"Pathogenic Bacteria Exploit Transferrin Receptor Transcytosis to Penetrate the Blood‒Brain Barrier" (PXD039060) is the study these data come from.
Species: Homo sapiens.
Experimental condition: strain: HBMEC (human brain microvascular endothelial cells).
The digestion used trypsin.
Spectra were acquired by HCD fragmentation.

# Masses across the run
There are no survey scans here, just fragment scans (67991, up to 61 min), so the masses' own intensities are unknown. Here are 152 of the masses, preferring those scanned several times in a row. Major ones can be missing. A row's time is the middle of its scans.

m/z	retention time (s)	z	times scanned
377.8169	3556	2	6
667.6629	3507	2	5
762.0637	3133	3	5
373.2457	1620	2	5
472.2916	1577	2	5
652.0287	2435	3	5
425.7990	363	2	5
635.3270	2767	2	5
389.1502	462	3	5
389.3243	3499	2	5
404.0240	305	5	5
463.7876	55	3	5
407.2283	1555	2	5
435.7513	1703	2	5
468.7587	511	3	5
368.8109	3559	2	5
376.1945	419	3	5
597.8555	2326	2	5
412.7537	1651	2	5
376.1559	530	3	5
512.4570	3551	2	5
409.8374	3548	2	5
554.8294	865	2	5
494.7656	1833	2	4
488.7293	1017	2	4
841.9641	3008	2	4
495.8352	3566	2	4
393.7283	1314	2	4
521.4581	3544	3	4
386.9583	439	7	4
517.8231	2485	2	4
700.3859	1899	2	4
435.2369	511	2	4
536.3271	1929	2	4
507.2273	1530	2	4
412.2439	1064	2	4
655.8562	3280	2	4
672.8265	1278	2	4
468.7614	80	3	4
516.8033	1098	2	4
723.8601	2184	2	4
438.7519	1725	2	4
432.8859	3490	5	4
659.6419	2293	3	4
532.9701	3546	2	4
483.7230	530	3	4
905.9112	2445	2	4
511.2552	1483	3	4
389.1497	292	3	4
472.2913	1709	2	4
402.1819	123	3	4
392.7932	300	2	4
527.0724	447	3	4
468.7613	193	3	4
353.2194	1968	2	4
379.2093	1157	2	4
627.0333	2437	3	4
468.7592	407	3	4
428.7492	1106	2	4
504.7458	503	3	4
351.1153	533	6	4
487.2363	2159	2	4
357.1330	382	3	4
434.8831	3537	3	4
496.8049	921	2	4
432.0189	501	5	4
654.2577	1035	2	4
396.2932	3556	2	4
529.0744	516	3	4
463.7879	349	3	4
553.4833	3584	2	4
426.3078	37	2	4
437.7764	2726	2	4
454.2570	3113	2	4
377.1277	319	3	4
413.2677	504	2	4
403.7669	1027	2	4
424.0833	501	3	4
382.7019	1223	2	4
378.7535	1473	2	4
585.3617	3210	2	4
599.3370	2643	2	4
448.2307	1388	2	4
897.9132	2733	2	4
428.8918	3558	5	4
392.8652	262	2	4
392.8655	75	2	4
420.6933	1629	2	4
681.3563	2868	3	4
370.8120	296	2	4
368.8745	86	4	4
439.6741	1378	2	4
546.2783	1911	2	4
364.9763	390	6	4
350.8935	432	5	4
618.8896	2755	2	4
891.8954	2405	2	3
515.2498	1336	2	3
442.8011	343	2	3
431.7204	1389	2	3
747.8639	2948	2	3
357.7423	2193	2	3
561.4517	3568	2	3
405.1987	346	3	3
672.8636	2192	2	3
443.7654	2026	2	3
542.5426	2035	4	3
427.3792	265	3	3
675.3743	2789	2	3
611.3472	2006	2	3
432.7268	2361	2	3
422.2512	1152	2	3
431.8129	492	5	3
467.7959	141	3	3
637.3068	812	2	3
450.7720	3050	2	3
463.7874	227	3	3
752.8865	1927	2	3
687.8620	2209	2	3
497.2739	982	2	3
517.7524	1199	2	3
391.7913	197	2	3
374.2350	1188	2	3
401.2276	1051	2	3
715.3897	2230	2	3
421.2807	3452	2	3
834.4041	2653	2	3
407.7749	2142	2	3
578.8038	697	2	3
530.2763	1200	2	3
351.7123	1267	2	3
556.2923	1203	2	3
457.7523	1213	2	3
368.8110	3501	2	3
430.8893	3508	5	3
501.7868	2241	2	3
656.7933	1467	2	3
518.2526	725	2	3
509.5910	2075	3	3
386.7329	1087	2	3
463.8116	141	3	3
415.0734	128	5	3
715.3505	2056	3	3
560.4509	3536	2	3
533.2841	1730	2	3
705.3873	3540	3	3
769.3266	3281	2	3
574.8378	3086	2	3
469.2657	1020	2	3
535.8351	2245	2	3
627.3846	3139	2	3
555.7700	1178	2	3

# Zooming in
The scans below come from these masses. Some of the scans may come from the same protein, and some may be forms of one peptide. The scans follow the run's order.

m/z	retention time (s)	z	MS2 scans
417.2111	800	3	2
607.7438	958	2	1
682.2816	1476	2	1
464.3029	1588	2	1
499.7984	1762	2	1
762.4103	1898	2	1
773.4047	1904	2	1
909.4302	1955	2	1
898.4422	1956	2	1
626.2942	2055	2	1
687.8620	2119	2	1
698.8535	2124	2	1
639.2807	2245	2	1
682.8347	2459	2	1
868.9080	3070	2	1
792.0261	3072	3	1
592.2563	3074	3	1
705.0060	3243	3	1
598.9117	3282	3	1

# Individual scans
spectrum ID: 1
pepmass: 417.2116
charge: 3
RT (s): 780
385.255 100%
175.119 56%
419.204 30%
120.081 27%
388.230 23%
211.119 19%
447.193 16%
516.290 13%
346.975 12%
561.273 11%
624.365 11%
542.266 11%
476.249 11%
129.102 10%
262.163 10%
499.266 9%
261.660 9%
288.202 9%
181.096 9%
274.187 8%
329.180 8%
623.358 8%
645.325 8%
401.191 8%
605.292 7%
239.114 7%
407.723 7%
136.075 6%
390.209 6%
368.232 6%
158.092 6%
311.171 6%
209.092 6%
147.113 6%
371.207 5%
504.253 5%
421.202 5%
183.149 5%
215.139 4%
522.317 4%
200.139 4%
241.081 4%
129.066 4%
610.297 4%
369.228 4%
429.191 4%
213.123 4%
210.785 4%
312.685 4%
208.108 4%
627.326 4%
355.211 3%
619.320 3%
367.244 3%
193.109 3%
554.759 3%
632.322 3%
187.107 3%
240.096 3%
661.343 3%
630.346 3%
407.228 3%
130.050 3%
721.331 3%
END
Explained peaks: 175.119: y1 | 274.187: y2 | 388.230: y3 | 516.290: y4 | 645.325: y5 | 200.139: b2 | 329.180: b3 | 476.249: b4 | 605.292: b5 | 158.092: y1-NH3 | 371.207: y3-NH3 | 499.266: y4-NH3 | 627.326: y5-H2O | 311.171: b3-H2O | 120.081: F immonium
Sequence: KAEFEEQNVR, 0.99
Source protein: CGG triplet repeat-binding protein 1 (CGGBP1, Q9UFW8)

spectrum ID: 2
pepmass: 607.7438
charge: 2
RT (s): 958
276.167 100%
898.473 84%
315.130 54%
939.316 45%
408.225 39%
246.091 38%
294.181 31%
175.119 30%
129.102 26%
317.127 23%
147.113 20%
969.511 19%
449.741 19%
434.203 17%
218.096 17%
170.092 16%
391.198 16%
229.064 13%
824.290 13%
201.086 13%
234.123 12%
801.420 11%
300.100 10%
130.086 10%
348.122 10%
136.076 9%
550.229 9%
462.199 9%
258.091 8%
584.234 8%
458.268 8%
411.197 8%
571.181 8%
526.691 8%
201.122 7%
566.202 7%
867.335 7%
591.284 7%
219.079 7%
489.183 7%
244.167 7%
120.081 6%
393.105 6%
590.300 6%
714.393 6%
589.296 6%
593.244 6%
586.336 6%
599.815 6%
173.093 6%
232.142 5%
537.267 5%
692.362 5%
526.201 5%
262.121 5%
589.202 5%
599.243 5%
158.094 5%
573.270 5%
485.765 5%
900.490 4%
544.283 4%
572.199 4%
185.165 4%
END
Explained peaks: 175.119: y1 | 276.167: y2 | 391.198: y3 | 550.229: y9 2+ | 566.202: b5 | 824.290: b7 | 939.316: b8 | 158.094: y1-NH3 | 201.122: a2
Sequence: DLEADEEDTR with a sodium ion in place of a proton (+21.982 Da); the site is not settled, 0.90
Source protein: Eukaryotic translation initiation factor 2 subunit 2 (EIF2S2, P20042)

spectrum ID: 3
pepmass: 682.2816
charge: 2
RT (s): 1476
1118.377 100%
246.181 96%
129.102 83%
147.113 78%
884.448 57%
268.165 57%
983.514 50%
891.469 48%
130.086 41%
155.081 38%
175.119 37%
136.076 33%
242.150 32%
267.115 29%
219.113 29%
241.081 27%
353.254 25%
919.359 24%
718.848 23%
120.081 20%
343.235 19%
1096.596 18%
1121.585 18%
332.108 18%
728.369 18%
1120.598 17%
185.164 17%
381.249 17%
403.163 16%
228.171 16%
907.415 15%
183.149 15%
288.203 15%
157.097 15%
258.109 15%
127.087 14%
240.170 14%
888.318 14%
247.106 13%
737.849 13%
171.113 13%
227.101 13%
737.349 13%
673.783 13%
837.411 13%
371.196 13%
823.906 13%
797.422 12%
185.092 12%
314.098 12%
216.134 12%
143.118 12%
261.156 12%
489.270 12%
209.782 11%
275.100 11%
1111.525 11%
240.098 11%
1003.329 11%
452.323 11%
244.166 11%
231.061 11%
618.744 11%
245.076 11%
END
Explained peaks: 147.113: y1 | 246.181: y2 | 919.359: y7 | 231.061: b2 | 332.108: b3 | 1118.377: b9 | 129.102: y1-H2O | 130.086: y1-NH3 | 228.171: y2-H2O | 314.098: b3-H2O | 136.076: Y immonium
Sequence: DDTIYEDEDVK plus a sodium ion in place of a proton (+21.982 Da), site not determined, 0.90
Source protein: Cytochrome b-c1 complex subunit 7 (UQCRB, P14927)

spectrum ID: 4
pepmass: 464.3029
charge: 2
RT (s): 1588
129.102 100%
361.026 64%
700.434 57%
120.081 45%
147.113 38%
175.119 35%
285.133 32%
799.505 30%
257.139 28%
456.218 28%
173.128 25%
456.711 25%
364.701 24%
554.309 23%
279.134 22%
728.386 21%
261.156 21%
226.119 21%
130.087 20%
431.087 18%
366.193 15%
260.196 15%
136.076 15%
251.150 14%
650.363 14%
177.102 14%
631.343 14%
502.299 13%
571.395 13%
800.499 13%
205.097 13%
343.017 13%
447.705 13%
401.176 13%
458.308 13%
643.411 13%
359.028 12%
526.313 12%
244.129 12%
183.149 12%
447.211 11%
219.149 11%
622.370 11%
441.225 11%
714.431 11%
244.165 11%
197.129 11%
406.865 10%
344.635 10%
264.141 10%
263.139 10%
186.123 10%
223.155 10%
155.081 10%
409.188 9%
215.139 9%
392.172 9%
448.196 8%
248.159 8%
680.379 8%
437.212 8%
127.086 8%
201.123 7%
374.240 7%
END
Explained peaks: 175.119: y1 | 458.308: y4 | 571.395: y5 | 700.434: y6 | 799.505: y7
Sequence: KVEIIIGR, 0.85
Source protein: Mucosa-associated lymphoid tissue lymphoma translocation protein 1 (MALT1, Q9UDY8)

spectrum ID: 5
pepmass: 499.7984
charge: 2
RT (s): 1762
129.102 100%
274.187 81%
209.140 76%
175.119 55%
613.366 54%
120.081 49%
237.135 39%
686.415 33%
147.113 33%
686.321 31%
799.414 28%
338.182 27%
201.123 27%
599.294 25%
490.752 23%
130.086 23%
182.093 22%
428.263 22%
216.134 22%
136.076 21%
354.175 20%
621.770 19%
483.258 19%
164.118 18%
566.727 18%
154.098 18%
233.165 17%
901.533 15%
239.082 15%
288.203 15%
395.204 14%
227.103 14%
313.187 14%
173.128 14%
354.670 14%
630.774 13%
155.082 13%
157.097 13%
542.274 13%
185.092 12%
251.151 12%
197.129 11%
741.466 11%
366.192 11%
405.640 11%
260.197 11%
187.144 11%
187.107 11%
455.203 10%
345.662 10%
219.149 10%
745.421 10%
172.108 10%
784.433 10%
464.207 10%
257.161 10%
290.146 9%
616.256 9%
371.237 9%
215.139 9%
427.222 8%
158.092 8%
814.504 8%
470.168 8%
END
Explained peaks: 147.113: y1 | 260.197: y2 | 686.415: y6 | 814.504: y7 | 901.533: y8 | 185.092: b2 | 313.187: b3 | 129.102: y1-H2O | 130.086: y1-NH3 | 157.097: a2
Sequence: PSKPESILK, 0.80
Source protein: LRP chaperone MESD (MESD, Q14696), if the peptide is right

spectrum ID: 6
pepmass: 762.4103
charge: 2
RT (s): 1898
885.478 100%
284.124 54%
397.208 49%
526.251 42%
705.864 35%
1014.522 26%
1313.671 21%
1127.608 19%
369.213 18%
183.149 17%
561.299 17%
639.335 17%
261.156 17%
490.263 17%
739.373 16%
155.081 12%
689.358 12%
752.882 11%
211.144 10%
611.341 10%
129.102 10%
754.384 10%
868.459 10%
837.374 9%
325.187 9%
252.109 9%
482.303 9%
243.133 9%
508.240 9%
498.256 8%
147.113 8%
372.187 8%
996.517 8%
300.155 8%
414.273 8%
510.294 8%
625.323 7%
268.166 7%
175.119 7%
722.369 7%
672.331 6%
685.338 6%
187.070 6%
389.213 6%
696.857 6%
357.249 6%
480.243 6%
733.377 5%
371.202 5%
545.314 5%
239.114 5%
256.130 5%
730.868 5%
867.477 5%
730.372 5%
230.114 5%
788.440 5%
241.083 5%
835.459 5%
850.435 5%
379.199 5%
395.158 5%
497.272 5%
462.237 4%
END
Explained peaks: 147.113: y1 | 261.156: y2 | 389.213: y3 | 490.263: y4 | 561.299: y5 | 689.358: y6 | 885.478: y8 | 1014.522: y9 | 1127.608: y10 | 1313.671: y12 | 705.864: y13 2+ | 211.144: b2 | 268.166: b3 | 397.208: b4 | 510.294: b5 | 639.335: b6 | 835.459: b8 | 129.102: y1-H2O | 371.202: y3-H2O | 372.187: y3-NH3 | 672.331: y6-NH3 | 867.477: y8-H2O | 868.459: y8-NH3 | 996.517: y9-H2O | 696.857: y13-H2O 2+ | 379.199: b4-H2O | 183.149: a2 | 369.213: a4 | 611.341: a6 | 155.081: PG internal | 187.070: GE internal | 230.114: TQ internal | 243.133: EL internal | 284.124: PGE internal | 300.155: GEL internal | 325.187: PVQ internal | 497.272: PVQAT internal | 526.251: PGELE internal
Sequence: LPGELEPVQATQNK, 0.99
Source protein: Eukaryotic translation initiation factor 3 subunit G (EIF3G, O75821)

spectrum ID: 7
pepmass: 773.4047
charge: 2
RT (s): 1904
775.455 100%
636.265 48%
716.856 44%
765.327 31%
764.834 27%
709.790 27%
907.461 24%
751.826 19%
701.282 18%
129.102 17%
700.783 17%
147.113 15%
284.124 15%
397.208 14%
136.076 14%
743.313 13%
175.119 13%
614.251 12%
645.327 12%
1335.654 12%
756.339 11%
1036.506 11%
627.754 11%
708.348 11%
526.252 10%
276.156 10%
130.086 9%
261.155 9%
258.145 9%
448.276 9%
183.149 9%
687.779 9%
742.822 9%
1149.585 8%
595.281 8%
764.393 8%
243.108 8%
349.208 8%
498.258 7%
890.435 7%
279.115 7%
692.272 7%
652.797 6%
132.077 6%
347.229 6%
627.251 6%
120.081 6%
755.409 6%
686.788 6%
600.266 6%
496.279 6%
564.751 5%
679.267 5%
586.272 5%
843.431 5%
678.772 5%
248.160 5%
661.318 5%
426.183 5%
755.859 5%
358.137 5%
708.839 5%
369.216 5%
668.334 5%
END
Relative to scan 6, the neutral mass is about 21.99 Da heavier. The peaks in common include scan 6's b4, y1 and y2. Shifted by that mass, divided by the ion's charge: that scan's b6 to 661.318, y9 to 1036.506, y10 to 1149.585, y12 to 1335.654, y13 2+ to 716.856.
Explained peaks: 147.113: y1 | 261.155: y2 | 1036.506: y9 | 1149.585: y10 | 1335.654: y12 | 668.334: y12 2+ | 716.856: y13 2+ | 397.208: b4 | 661.318: b6 | 129.102: y1-H2O | 130.086: y1-NH3 | 708.348: y13-NH3 2+ | 183.149: a2 | 369.216: a4 | 764.393: parent-H2O 2+
Sequence: LPGELEPVQATQNK and a sodium ion in place of a proton (+21.982 Da), position not fixed by the fragments, 0.90
Source protein: Eukaryotic translation initiation factor 3 subunit G (EIF3G, O75821)

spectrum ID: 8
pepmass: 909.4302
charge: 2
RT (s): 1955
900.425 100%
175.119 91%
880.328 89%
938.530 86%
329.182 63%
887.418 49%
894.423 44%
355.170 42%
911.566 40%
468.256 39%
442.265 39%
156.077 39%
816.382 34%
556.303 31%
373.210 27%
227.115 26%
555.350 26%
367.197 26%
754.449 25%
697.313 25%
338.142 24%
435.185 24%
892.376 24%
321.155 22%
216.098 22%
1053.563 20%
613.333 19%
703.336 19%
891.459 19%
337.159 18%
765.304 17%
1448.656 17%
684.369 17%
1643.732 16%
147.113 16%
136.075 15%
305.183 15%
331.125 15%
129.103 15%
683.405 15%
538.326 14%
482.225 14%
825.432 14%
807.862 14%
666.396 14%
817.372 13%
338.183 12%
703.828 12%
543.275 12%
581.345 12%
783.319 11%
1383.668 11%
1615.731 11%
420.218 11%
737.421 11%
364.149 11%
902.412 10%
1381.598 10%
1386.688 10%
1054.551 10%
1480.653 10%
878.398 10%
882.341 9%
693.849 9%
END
Explained peaks: 175.119: y1 | 338.183: y2 | 825.432: y7 | 938.530: y8 | 1053.563: y9 | 1383.668: y12 | 816.382: y14 2+ | 435.185: b4 | 765.304: b7 | 880.328: b8 | 1381.598: b13 | 1480.653: b14 | 1643.732: b15 | 321.155: y2-NH3 | 420.218: y3-NH3 | 807.862: y14-NH3 2+ | 900.425: parent-H2O 2+ | 331.125: SNE internal | 136.075: Y immonium
Sequence: VSPESNEDISTTVVYR + a sodium ion in place of a proton (+21.982 Da) (site open), 0.90
Source protein: Isoform 3 of Glutaminase kidney isoform, mitochondrial (GLS, O94925-3)

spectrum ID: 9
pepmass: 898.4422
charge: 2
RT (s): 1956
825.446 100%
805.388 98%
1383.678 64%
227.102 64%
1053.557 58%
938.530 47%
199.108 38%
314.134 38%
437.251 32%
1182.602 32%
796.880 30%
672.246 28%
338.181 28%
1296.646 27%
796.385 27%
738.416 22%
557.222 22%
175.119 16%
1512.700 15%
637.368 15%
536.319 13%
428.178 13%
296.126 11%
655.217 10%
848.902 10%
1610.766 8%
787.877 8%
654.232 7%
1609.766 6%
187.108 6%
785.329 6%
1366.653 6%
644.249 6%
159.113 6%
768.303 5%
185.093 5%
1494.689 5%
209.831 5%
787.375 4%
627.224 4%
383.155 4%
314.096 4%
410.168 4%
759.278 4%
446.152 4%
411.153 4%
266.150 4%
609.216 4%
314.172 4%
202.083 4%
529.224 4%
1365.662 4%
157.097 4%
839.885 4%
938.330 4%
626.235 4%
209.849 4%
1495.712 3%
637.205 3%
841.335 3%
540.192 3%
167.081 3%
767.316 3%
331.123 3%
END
Compared with scan 8, the neutral mass is about 21.98 Da lighter. The peaks in common include scan 8's y1, y2, y7, y8, y9 and y12. Shifted by that mass, divided by the ion's charge: scan 8's y14 2+ to 805.388.
Explained peaks: 175.119: y1 | 338.181: y2 | 437.251: y3 | 536.319: y4 | 637.368: y5 | 738.416: y6 | 825.446: y7 | 938.530: y8 | 1053.557: y9 | 1182.602: y10 | 1296.646: y11 | 1383.678: y12 | 1609.766: y14 | 805.388: y14 2+ | 848.902: y15 2+ | 187.108: b2 | 1365.662: y12-H2O | 1366.653: y12-NH3 | 796.385: y14-H2O 2+ | 796.880: y14-NH3 2+ | 266.150: b3-H2O | 159.113: a2 | 157.097: SP-CO internal | 167.081: SP-H2O internal | 185.093: SP internal | 199.108: PE-CO internal | 202.083: SN internal | 227.102: PE internal | 296.126: SPE-H2O internal | 314.134: SPE internal | 331.123: ESN internal | 428.178: PESN internal | 446.152: SNED internal | 557.222: PESNE internal | 672.246: PESNED internal | 1610.766: y14 13C
Sequence: VSPESNEDISTTVVYR, 0.99
Source protein: Isoform 3 of Glutaminase kidney isoform, mitochondrial (GLS, O94925-3)

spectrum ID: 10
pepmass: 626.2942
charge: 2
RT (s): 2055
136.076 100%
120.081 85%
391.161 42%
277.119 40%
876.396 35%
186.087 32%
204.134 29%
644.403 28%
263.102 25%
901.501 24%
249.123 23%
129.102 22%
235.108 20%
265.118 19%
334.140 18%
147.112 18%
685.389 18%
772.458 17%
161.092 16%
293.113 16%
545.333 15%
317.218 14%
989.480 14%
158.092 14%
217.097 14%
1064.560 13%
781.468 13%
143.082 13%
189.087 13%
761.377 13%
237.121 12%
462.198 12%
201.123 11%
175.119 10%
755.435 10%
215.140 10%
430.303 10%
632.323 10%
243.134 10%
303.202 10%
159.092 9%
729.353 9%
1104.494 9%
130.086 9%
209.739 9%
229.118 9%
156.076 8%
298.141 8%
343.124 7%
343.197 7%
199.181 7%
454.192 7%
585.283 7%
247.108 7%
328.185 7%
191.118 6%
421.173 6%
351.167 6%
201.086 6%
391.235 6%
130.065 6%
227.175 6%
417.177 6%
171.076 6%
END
Explained peaks: 147.112: y1 | 303.202: y3 | 632.323: y6 | 761.377: y7 | 876.396: y8 | 989.480: y9 | 1104.494: y10 | 263.102: b2 | 129.102: y1-H2O | 130.086: y1-NH3 | 235.108: a2 | 120.081: F immonium
Sequence: FDIDEAEEGVK, 0.99
Source protein: Eukaryotic translation initiation factor 2 subunit 2 (EIF2S2, P20042)

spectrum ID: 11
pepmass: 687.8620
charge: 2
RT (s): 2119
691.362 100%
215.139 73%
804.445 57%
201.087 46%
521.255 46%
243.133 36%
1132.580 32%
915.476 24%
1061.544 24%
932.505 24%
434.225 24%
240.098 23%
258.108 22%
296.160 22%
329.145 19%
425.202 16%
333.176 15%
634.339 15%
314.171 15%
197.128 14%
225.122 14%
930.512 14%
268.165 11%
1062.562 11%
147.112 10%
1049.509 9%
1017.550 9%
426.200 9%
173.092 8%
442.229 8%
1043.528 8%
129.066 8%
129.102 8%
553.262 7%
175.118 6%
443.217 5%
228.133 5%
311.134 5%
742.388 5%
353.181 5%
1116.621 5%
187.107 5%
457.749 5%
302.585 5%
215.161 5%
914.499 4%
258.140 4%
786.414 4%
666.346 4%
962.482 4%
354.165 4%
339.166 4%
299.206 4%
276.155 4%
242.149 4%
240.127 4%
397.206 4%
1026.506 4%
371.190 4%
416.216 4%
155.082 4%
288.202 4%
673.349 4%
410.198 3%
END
Explained peaks: 147.112: y1 | 276.155: y2 | 333.176: y3 | 434.225: y4 | 521.255: y5 | 634.339: y6 | 691.362: y7 | 804.445: y8 | 932.505: y9 | 1061.544: y10 | 1132.580: y11 | 243.133: b2 | 314.171: b3 | 443.217: b4 | 129.102: y1-H2O | 416.216: y4-H2O | 673.349: y7-H2O | 914.499: y9-H2O | 915.476: y9-NH3 | 457.749: y9-H2O 2+ | 1043.528: y10-H2O | 225.122: b2-H2O | 296.160: b3-H2O | 425.202: b4-H2O | 553.262: b5-H2O | 666.346: b6-H2O | 215.139: a2 | 173.092: AE-CO internal | 201.087: AE internal | 240.098: EQ-H2O internal | 242.149: QL internal | 258.108: EQ internal | 311.134: AEQ-H2O internal | 329.145: AEQ internal | 353.181: EQL-H2O internal | 371.190: EQL internal | 442.229: LAEQ internal
Sequence: ELAEQLGLSTGEK, 0.99
Source protein: Eukaryotic translation initiation factor 3 subunit G (EIF3G, O75821)

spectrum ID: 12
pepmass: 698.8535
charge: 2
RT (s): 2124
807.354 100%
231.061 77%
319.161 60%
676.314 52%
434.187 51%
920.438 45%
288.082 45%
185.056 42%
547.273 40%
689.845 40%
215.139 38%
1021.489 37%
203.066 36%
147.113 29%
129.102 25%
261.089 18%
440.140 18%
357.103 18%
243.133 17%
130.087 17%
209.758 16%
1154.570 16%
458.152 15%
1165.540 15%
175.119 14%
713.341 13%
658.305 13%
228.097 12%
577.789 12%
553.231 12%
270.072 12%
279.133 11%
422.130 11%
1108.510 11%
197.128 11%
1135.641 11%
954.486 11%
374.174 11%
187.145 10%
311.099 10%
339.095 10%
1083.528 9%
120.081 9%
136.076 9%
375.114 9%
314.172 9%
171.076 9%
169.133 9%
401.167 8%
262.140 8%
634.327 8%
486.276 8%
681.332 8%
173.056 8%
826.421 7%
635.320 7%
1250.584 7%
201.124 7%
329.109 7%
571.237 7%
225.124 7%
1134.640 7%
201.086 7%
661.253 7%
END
Compared with scan 11, the neutral mass is about 21.98 Da heavier. Recurring here: scan 11's b2, b3 and y1. Moved by the same mass: scan 11's y7 to 713.341, y8 to 826.421, y9 to 954.486, y10 to 1083.528, y11 to 1154.570.
Explained peaks: 147.113: y1 | 713.341: y7 | 826.421: y8 | 954.486: y9 | 1083.528: y10 | 1154.570: y11 | 577.789: y11 2+ | 634.327: y12 2+ | 243.133: b2 | 314.172: b3 | 1250.584: b12 | 129.102: y1-H2O | 130.087: y1-NH3 | 225.124: b2-H2O | 215.139: a2 | 689.845: parent-H2O 2+
Sequence: ELAEQLGLSTGEK and a sodium ion in place of a proton (+21.982 Da), position not fixed by the fragments, 0.90
Source protein: Eukaryotic translation initiation factor 3 subunit G (EIF3G, O75821)

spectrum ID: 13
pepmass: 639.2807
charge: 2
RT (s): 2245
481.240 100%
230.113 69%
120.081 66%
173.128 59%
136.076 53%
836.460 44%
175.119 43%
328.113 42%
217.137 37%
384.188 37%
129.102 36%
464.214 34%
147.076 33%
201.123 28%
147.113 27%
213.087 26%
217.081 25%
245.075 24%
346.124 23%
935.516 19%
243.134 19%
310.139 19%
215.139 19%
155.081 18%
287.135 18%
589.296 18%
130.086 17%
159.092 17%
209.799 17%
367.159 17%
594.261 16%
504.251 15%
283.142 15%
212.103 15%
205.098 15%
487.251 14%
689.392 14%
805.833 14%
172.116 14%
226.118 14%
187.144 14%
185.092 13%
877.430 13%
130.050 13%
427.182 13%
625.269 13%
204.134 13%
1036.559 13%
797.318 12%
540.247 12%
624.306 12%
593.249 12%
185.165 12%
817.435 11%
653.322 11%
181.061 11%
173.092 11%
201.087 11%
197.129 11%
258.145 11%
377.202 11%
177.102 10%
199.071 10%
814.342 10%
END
Explained peaks: 230.113: y2 | 287.135: y3 | 384.188: y4 | 481.240: y5 | 205.098: b2 | 212.103: y2-H2O | 213.087: y2-NH3 | 367.159: y4-NH3 | 464.214: y5-NH3 | 177.102: a2 | 310.139: DPP internal | 120.081: F immonium
Sequence: FGNSEFDPPGPN, 0.90
Source protein: Eukaryotic translation initiation factor 3 subunit G (EIF3G, O75821)

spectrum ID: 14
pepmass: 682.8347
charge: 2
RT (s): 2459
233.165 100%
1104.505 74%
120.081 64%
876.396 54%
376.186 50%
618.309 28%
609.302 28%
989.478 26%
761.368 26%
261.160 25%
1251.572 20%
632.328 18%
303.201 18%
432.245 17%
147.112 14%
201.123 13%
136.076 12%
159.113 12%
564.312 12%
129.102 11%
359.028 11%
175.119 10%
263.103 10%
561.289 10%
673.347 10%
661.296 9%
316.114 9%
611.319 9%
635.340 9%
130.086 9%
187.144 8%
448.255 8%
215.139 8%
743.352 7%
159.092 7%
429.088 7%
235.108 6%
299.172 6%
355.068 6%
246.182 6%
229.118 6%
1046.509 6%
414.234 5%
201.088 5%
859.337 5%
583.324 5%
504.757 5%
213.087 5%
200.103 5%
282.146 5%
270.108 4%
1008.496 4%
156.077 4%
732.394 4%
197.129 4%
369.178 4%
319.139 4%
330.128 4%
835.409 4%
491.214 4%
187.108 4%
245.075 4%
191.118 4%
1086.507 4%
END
Compared with scan 10, the neutral mass is about 113.08 Da heavier. Recurring here: that scan's y1, y3, y6, y7, y8, y9 and y10. Shifted by that mass: scan 10's b2 to 376.186 (b3 here).
Explained peaks: 147.112: y1 | 246.182: y2 | 303.201: y3 | 432.245: y4 | 561.289: y5 | 632.328: y6 | 761.368: y7 | 876.396: y8 | 989.478: y9 | 1104.505: y10 | 1251.572: y11 | 261.160: b2 | 376.186: b3 | 129.102: y1-H2O | 130.086: y1-NH3 | 414.234: y4-H2O | 743.352: y7-H2O | 233.165: a2 | 201.088: EA internal | 201.123: DI-CO internal | 229.118: DI internal | 235.108: FD-CO internal | 245.075: DE internal | 263.103: FD internal | 316.114: DEA internal | 330.128: EAE internal | 491.214: FDID internal | 120.081: F immonium
Sequence: IFDIDEAEEGVK, 0.99
Source protein: Eukaryotic translation initiation factor 2 subunit 2 (EIF2S2, P20042)

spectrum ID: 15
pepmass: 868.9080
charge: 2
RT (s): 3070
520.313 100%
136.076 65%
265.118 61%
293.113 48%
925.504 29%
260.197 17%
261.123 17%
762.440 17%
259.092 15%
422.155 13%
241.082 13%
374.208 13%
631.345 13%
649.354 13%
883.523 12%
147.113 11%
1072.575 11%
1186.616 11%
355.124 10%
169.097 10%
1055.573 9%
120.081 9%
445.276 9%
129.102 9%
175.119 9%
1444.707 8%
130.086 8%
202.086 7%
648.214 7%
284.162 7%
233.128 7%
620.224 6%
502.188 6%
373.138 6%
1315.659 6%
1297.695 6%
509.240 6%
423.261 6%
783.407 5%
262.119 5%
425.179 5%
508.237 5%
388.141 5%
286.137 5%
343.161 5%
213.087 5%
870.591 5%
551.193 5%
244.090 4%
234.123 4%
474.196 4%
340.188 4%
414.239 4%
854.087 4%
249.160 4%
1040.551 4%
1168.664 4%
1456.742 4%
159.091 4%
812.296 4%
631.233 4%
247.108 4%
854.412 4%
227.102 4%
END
Explained peaks: 147.113: y1 | 260.197: y2 | 423.261: y3 | 520.313: y4 | 649.354: y5 | 762.440: y6 | 925.504: y7 | 1072.575: y8 | 1186.616: y9 | 1315.659: y10 | 1444.707: y11 | 293.113: b2 | 422.155: b3 | 551.193: b4 | 129.102: y1-H2O | 130.086: y1-NH3 | 631.345: y5-H2O | 648.214: b5-NH3 | 265.118: a2 | 227.102: EP internal | 233.128: PY-CO internal | 234.123: NF-CO internal | 241.082: EE-H2O internal | 259.092: EE internal | 261.123: PY internal | 262.119: NF internal | 340.188: LEP internal | 355.124: EEN-H2O internal | 373.138: EEN internal | 374.208: PYL internal | 425.179: NFY internal | 120.081: F immonium | 136.076: Y immonium
Sequence: YEEENFYLEPYLK, 0.99
Source protein: Cytochrome b-c1 complex subunit 7 (UQCRB, P14927)

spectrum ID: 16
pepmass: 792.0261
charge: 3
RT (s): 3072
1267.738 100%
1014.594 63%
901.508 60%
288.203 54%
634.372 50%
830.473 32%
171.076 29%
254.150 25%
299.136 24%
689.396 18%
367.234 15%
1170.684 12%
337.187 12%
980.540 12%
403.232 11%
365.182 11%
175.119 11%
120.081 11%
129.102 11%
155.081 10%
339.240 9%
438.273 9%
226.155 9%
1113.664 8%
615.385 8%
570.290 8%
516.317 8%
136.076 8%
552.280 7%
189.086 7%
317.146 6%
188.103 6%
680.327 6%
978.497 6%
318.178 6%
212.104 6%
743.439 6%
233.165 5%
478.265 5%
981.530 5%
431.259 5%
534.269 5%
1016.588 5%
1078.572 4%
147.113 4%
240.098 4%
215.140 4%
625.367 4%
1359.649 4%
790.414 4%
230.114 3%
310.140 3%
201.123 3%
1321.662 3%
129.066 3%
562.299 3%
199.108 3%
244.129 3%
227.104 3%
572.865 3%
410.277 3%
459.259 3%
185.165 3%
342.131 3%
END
Explained peaks: 147.113: y1 | 318.178: y3 | 431.259: y4 | 562.299: y5 | 790.414: y7 | 1359.649: y12 | 680.327: y12 2+ | 129.102: y1-H2O | 244.129: y2-NH3 | 189.086: a2
Sequence: ESDVQEPTEPEDDLDIMLGNK, 0.65
Source protein: Eukaryotic translation initiation factor 2 subunit 2 (EIF2S2, P20042), if the peptide is right

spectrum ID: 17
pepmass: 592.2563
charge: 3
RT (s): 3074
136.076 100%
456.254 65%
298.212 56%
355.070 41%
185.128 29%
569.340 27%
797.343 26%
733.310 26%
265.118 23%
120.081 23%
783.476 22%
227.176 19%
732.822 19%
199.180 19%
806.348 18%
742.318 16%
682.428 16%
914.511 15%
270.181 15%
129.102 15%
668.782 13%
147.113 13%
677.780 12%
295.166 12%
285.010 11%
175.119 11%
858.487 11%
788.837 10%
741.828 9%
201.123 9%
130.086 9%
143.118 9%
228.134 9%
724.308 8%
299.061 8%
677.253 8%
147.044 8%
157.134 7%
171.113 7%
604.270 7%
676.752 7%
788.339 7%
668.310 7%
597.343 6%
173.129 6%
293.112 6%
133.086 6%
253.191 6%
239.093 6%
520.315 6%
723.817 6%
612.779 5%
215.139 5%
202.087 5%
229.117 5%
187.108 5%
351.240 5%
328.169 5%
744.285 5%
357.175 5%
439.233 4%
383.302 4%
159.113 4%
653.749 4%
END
Explained peaks: 147.113: y1 | 520.315: y4 | 612.779: y9 2+ | 741.828: y11 2+ | 806.348: y12 2+ | 293.112: b2 | 129.102: y1-H2O | 130.086: y1-NH3 | 604.270: y9-NH3 2+ | 668.310: y10-H2O 2+ | 668.782: y10-NH3 2+ | 732.822: y11-H2O 2+ | 733.310: y11-NH3 2+ | 797.343: y12-H2O 2+ | 265.118: a2 | 120.081: F immonium | 136.076: Y immonium
Sequence: YEEENFYLEPYLK plus a calcium ion in place of two protons (+37.947 Da), site not determined, 0.35
Source protein: Cytochrome b-c1 complex subunit 7 (UQCRB, P14927), if the peptide is right

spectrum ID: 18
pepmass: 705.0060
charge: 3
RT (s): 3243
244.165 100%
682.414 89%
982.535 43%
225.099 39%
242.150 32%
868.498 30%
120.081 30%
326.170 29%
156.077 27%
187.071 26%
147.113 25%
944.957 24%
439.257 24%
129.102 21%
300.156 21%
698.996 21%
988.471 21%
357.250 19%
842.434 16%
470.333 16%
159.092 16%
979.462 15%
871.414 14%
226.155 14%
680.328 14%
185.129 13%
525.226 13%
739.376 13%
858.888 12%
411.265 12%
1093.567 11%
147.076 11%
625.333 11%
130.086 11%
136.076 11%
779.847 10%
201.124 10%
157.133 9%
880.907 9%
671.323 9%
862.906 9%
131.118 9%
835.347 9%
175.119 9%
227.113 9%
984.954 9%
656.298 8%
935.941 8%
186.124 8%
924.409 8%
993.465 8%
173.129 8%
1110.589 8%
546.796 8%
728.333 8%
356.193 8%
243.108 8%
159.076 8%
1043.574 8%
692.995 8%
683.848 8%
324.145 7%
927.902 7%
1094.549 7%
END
Explained peaks: 147.113: y1 | 680.328: y11 2+ | 871.414: y15 2+ | 944.957: y16 2+ | 988.471: y17 2+ | 225.099: b2 | 835.347: b14 2+ | 129.102: y1-H2O | 130.086: y1-NH3 | 671.323: y11-H2O 2+ | 862.906: y15-NH3 2+ | 935.941: y16-H2O 2+ | 979.462: y17-H2O 2+ | 698.996: parent-H2O 3+ | 326.170: PLD internal | 120.081: F immonium | 136.076: Y immonium
Sequence: HSFGPLDYESLQQELALK with a calcium ion in place of two protons (+37.947 Da); the site is not settled, 0.40
Source protein: Isoform 3 of Glutaminase kidney isoform, mitochondrial (GLS, O94925-3), if the peptide is right

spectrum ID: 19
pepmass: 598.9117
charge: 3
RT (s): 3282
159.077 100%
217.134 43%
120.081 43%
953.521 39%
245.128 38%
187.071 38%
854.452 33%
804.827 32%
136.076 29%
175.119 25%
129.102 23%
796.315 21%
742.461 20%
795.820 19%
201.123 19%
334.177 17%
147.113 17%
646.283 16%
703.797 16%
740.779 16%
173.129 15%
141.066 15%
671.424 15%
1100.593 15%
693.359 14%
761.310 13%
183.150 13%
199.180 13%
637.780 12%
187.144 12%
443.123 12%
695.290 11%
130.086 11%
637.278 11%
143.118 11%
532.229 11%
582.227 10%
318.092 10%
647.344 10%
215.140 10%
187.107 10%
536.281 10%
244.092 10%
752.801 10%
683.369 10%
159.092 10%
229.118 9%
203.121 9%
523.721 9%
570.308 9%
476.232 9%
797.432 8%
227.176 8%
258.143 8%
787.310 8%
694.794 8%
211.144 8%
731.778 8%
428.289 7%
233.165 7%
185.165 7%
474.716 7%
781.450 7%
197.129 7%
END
Explained peaks: 147.113: y1 | 536.281: y4 | 532.229: y8 2+ | 646.283: y10 2+ | 703.797: y11 2+ | 761.310: y12 2+ | 804.827: y13 2+ | 187.071: b2 | 129.102: y1-H2O | 130.086: y1-NH3 | 258.143: y2-NH3 | 637.278: y10-H2O 2+ | 694.794: y11-H2O 2+ | 695.290: y11-NH3 2+ | 752.801: y12-NH3 2+ | 795.820: y13-H2O 2+ | 796.315: y13-NH3 2+ | 159.077: a2 | 318.092: SDD internal | 120.081: F immonium | 637.780: y10-H2O 2+ 13C
Sequence: DASDDLDDLNFFNQK with a calcium ion in place of two protons (+37.947 Da); the site is not settled, 0.90
Source protein: Eukaryotic translation initiation factor 2 subunit 2 (EIF2S2, P20042)

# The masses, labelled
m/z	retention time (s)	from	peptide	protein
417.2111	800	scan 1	KAEFEEQNVR	CGGBP1
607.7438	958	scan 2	DLEADEEDTR and a sodium ion in place of a proton (+21.982 Da), position not fixed by the fragments	EIF2S2
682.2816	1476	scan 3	DDTIYEDEDVK with a sodium ion in place of a proton (+21.982 Da); the site is not settled	UQCRB
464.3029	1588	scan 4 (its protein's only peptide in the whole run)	KVEIIIGR	MALT1 (rests on one peptide)
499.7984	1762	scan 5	PSKPESILK (uncertain)	MESD, if the peptide is right
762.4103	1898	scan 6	LPGELEPVQATQNK	EIF3G
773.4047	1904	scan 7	LPGELEPVQATQNK, carrying a sodium ion in place of a proton (+21.982 Da) at an undetermined site	EIF3G
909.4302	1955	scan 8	VSPESNEDISTTVVYR + a sodium ion in place of a proton (+21.982 Da) (site open)	GLS
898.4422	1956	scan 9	VSPESNEDISTTVVYR	GLS
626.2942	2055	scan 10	FDIDEAEEGVK	EIF2S2
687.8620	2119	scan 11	ELAEQLGLSTGEK	EIF3G
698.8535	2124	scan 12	ELAEQLGLSTGEK, carrying a sodium ion in place of a proton (+21.982 Da) at an undetermined site	EIF3G
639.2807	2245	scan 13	FGNSEFDPPGPN	EIF3G
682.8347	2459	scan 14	IFDIDEAEEGVK	EIF2S2
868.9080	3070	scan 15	YEEENFYLEPYLK	UQCRB
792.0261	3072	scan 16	ESDVQEPTEPEDDLDIMLGNK (uncertain)	EIF2S2, if the peptide is right
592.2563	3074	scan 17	YEEENFYLEPYLK and a calcium ion in place of two protons (+37.947 Da), position not fixed by the fragments (only a guess)	UQCRB, if the peptide is right
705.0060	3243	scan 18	HSFGPLDYESLQQELALK, carrying a calcium ion in place of two protons (+37.947 Da) at an undetermined site (only a guess)	GLS, if the peptide is right
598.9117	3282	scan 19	DASDDLDDLNFFNQK + a calcium ion in place of two protons (+37.947 Da) (site open)	EIF2S2

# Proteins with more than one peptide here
- Scans 2, 10, 14 and 19: 4 peptides of Eukaryotic translation initiation factor 2 subunit 2 (EIF2S2, P20042). These scans cover residues 53-62, 65-79 and 88-99 of its 333 residues. Scan 16 may belong here too.
- Scans 3 and 15: 2 peptides of Cytochrome b-c1 complex subunit 7 (UQCRB, P14927). These scans cover residues 35-45 and 84-96 of its 111 residues. Scan 17 may belong here too.
- Scans 6, 7, 11, 12 and 13: 3 peptides of Eukaryotic translation initiation factor 3 subunit G (EIF3G, O75821). These scans cover residues 105-116, 181-193 and 196-209 of its 320 residues.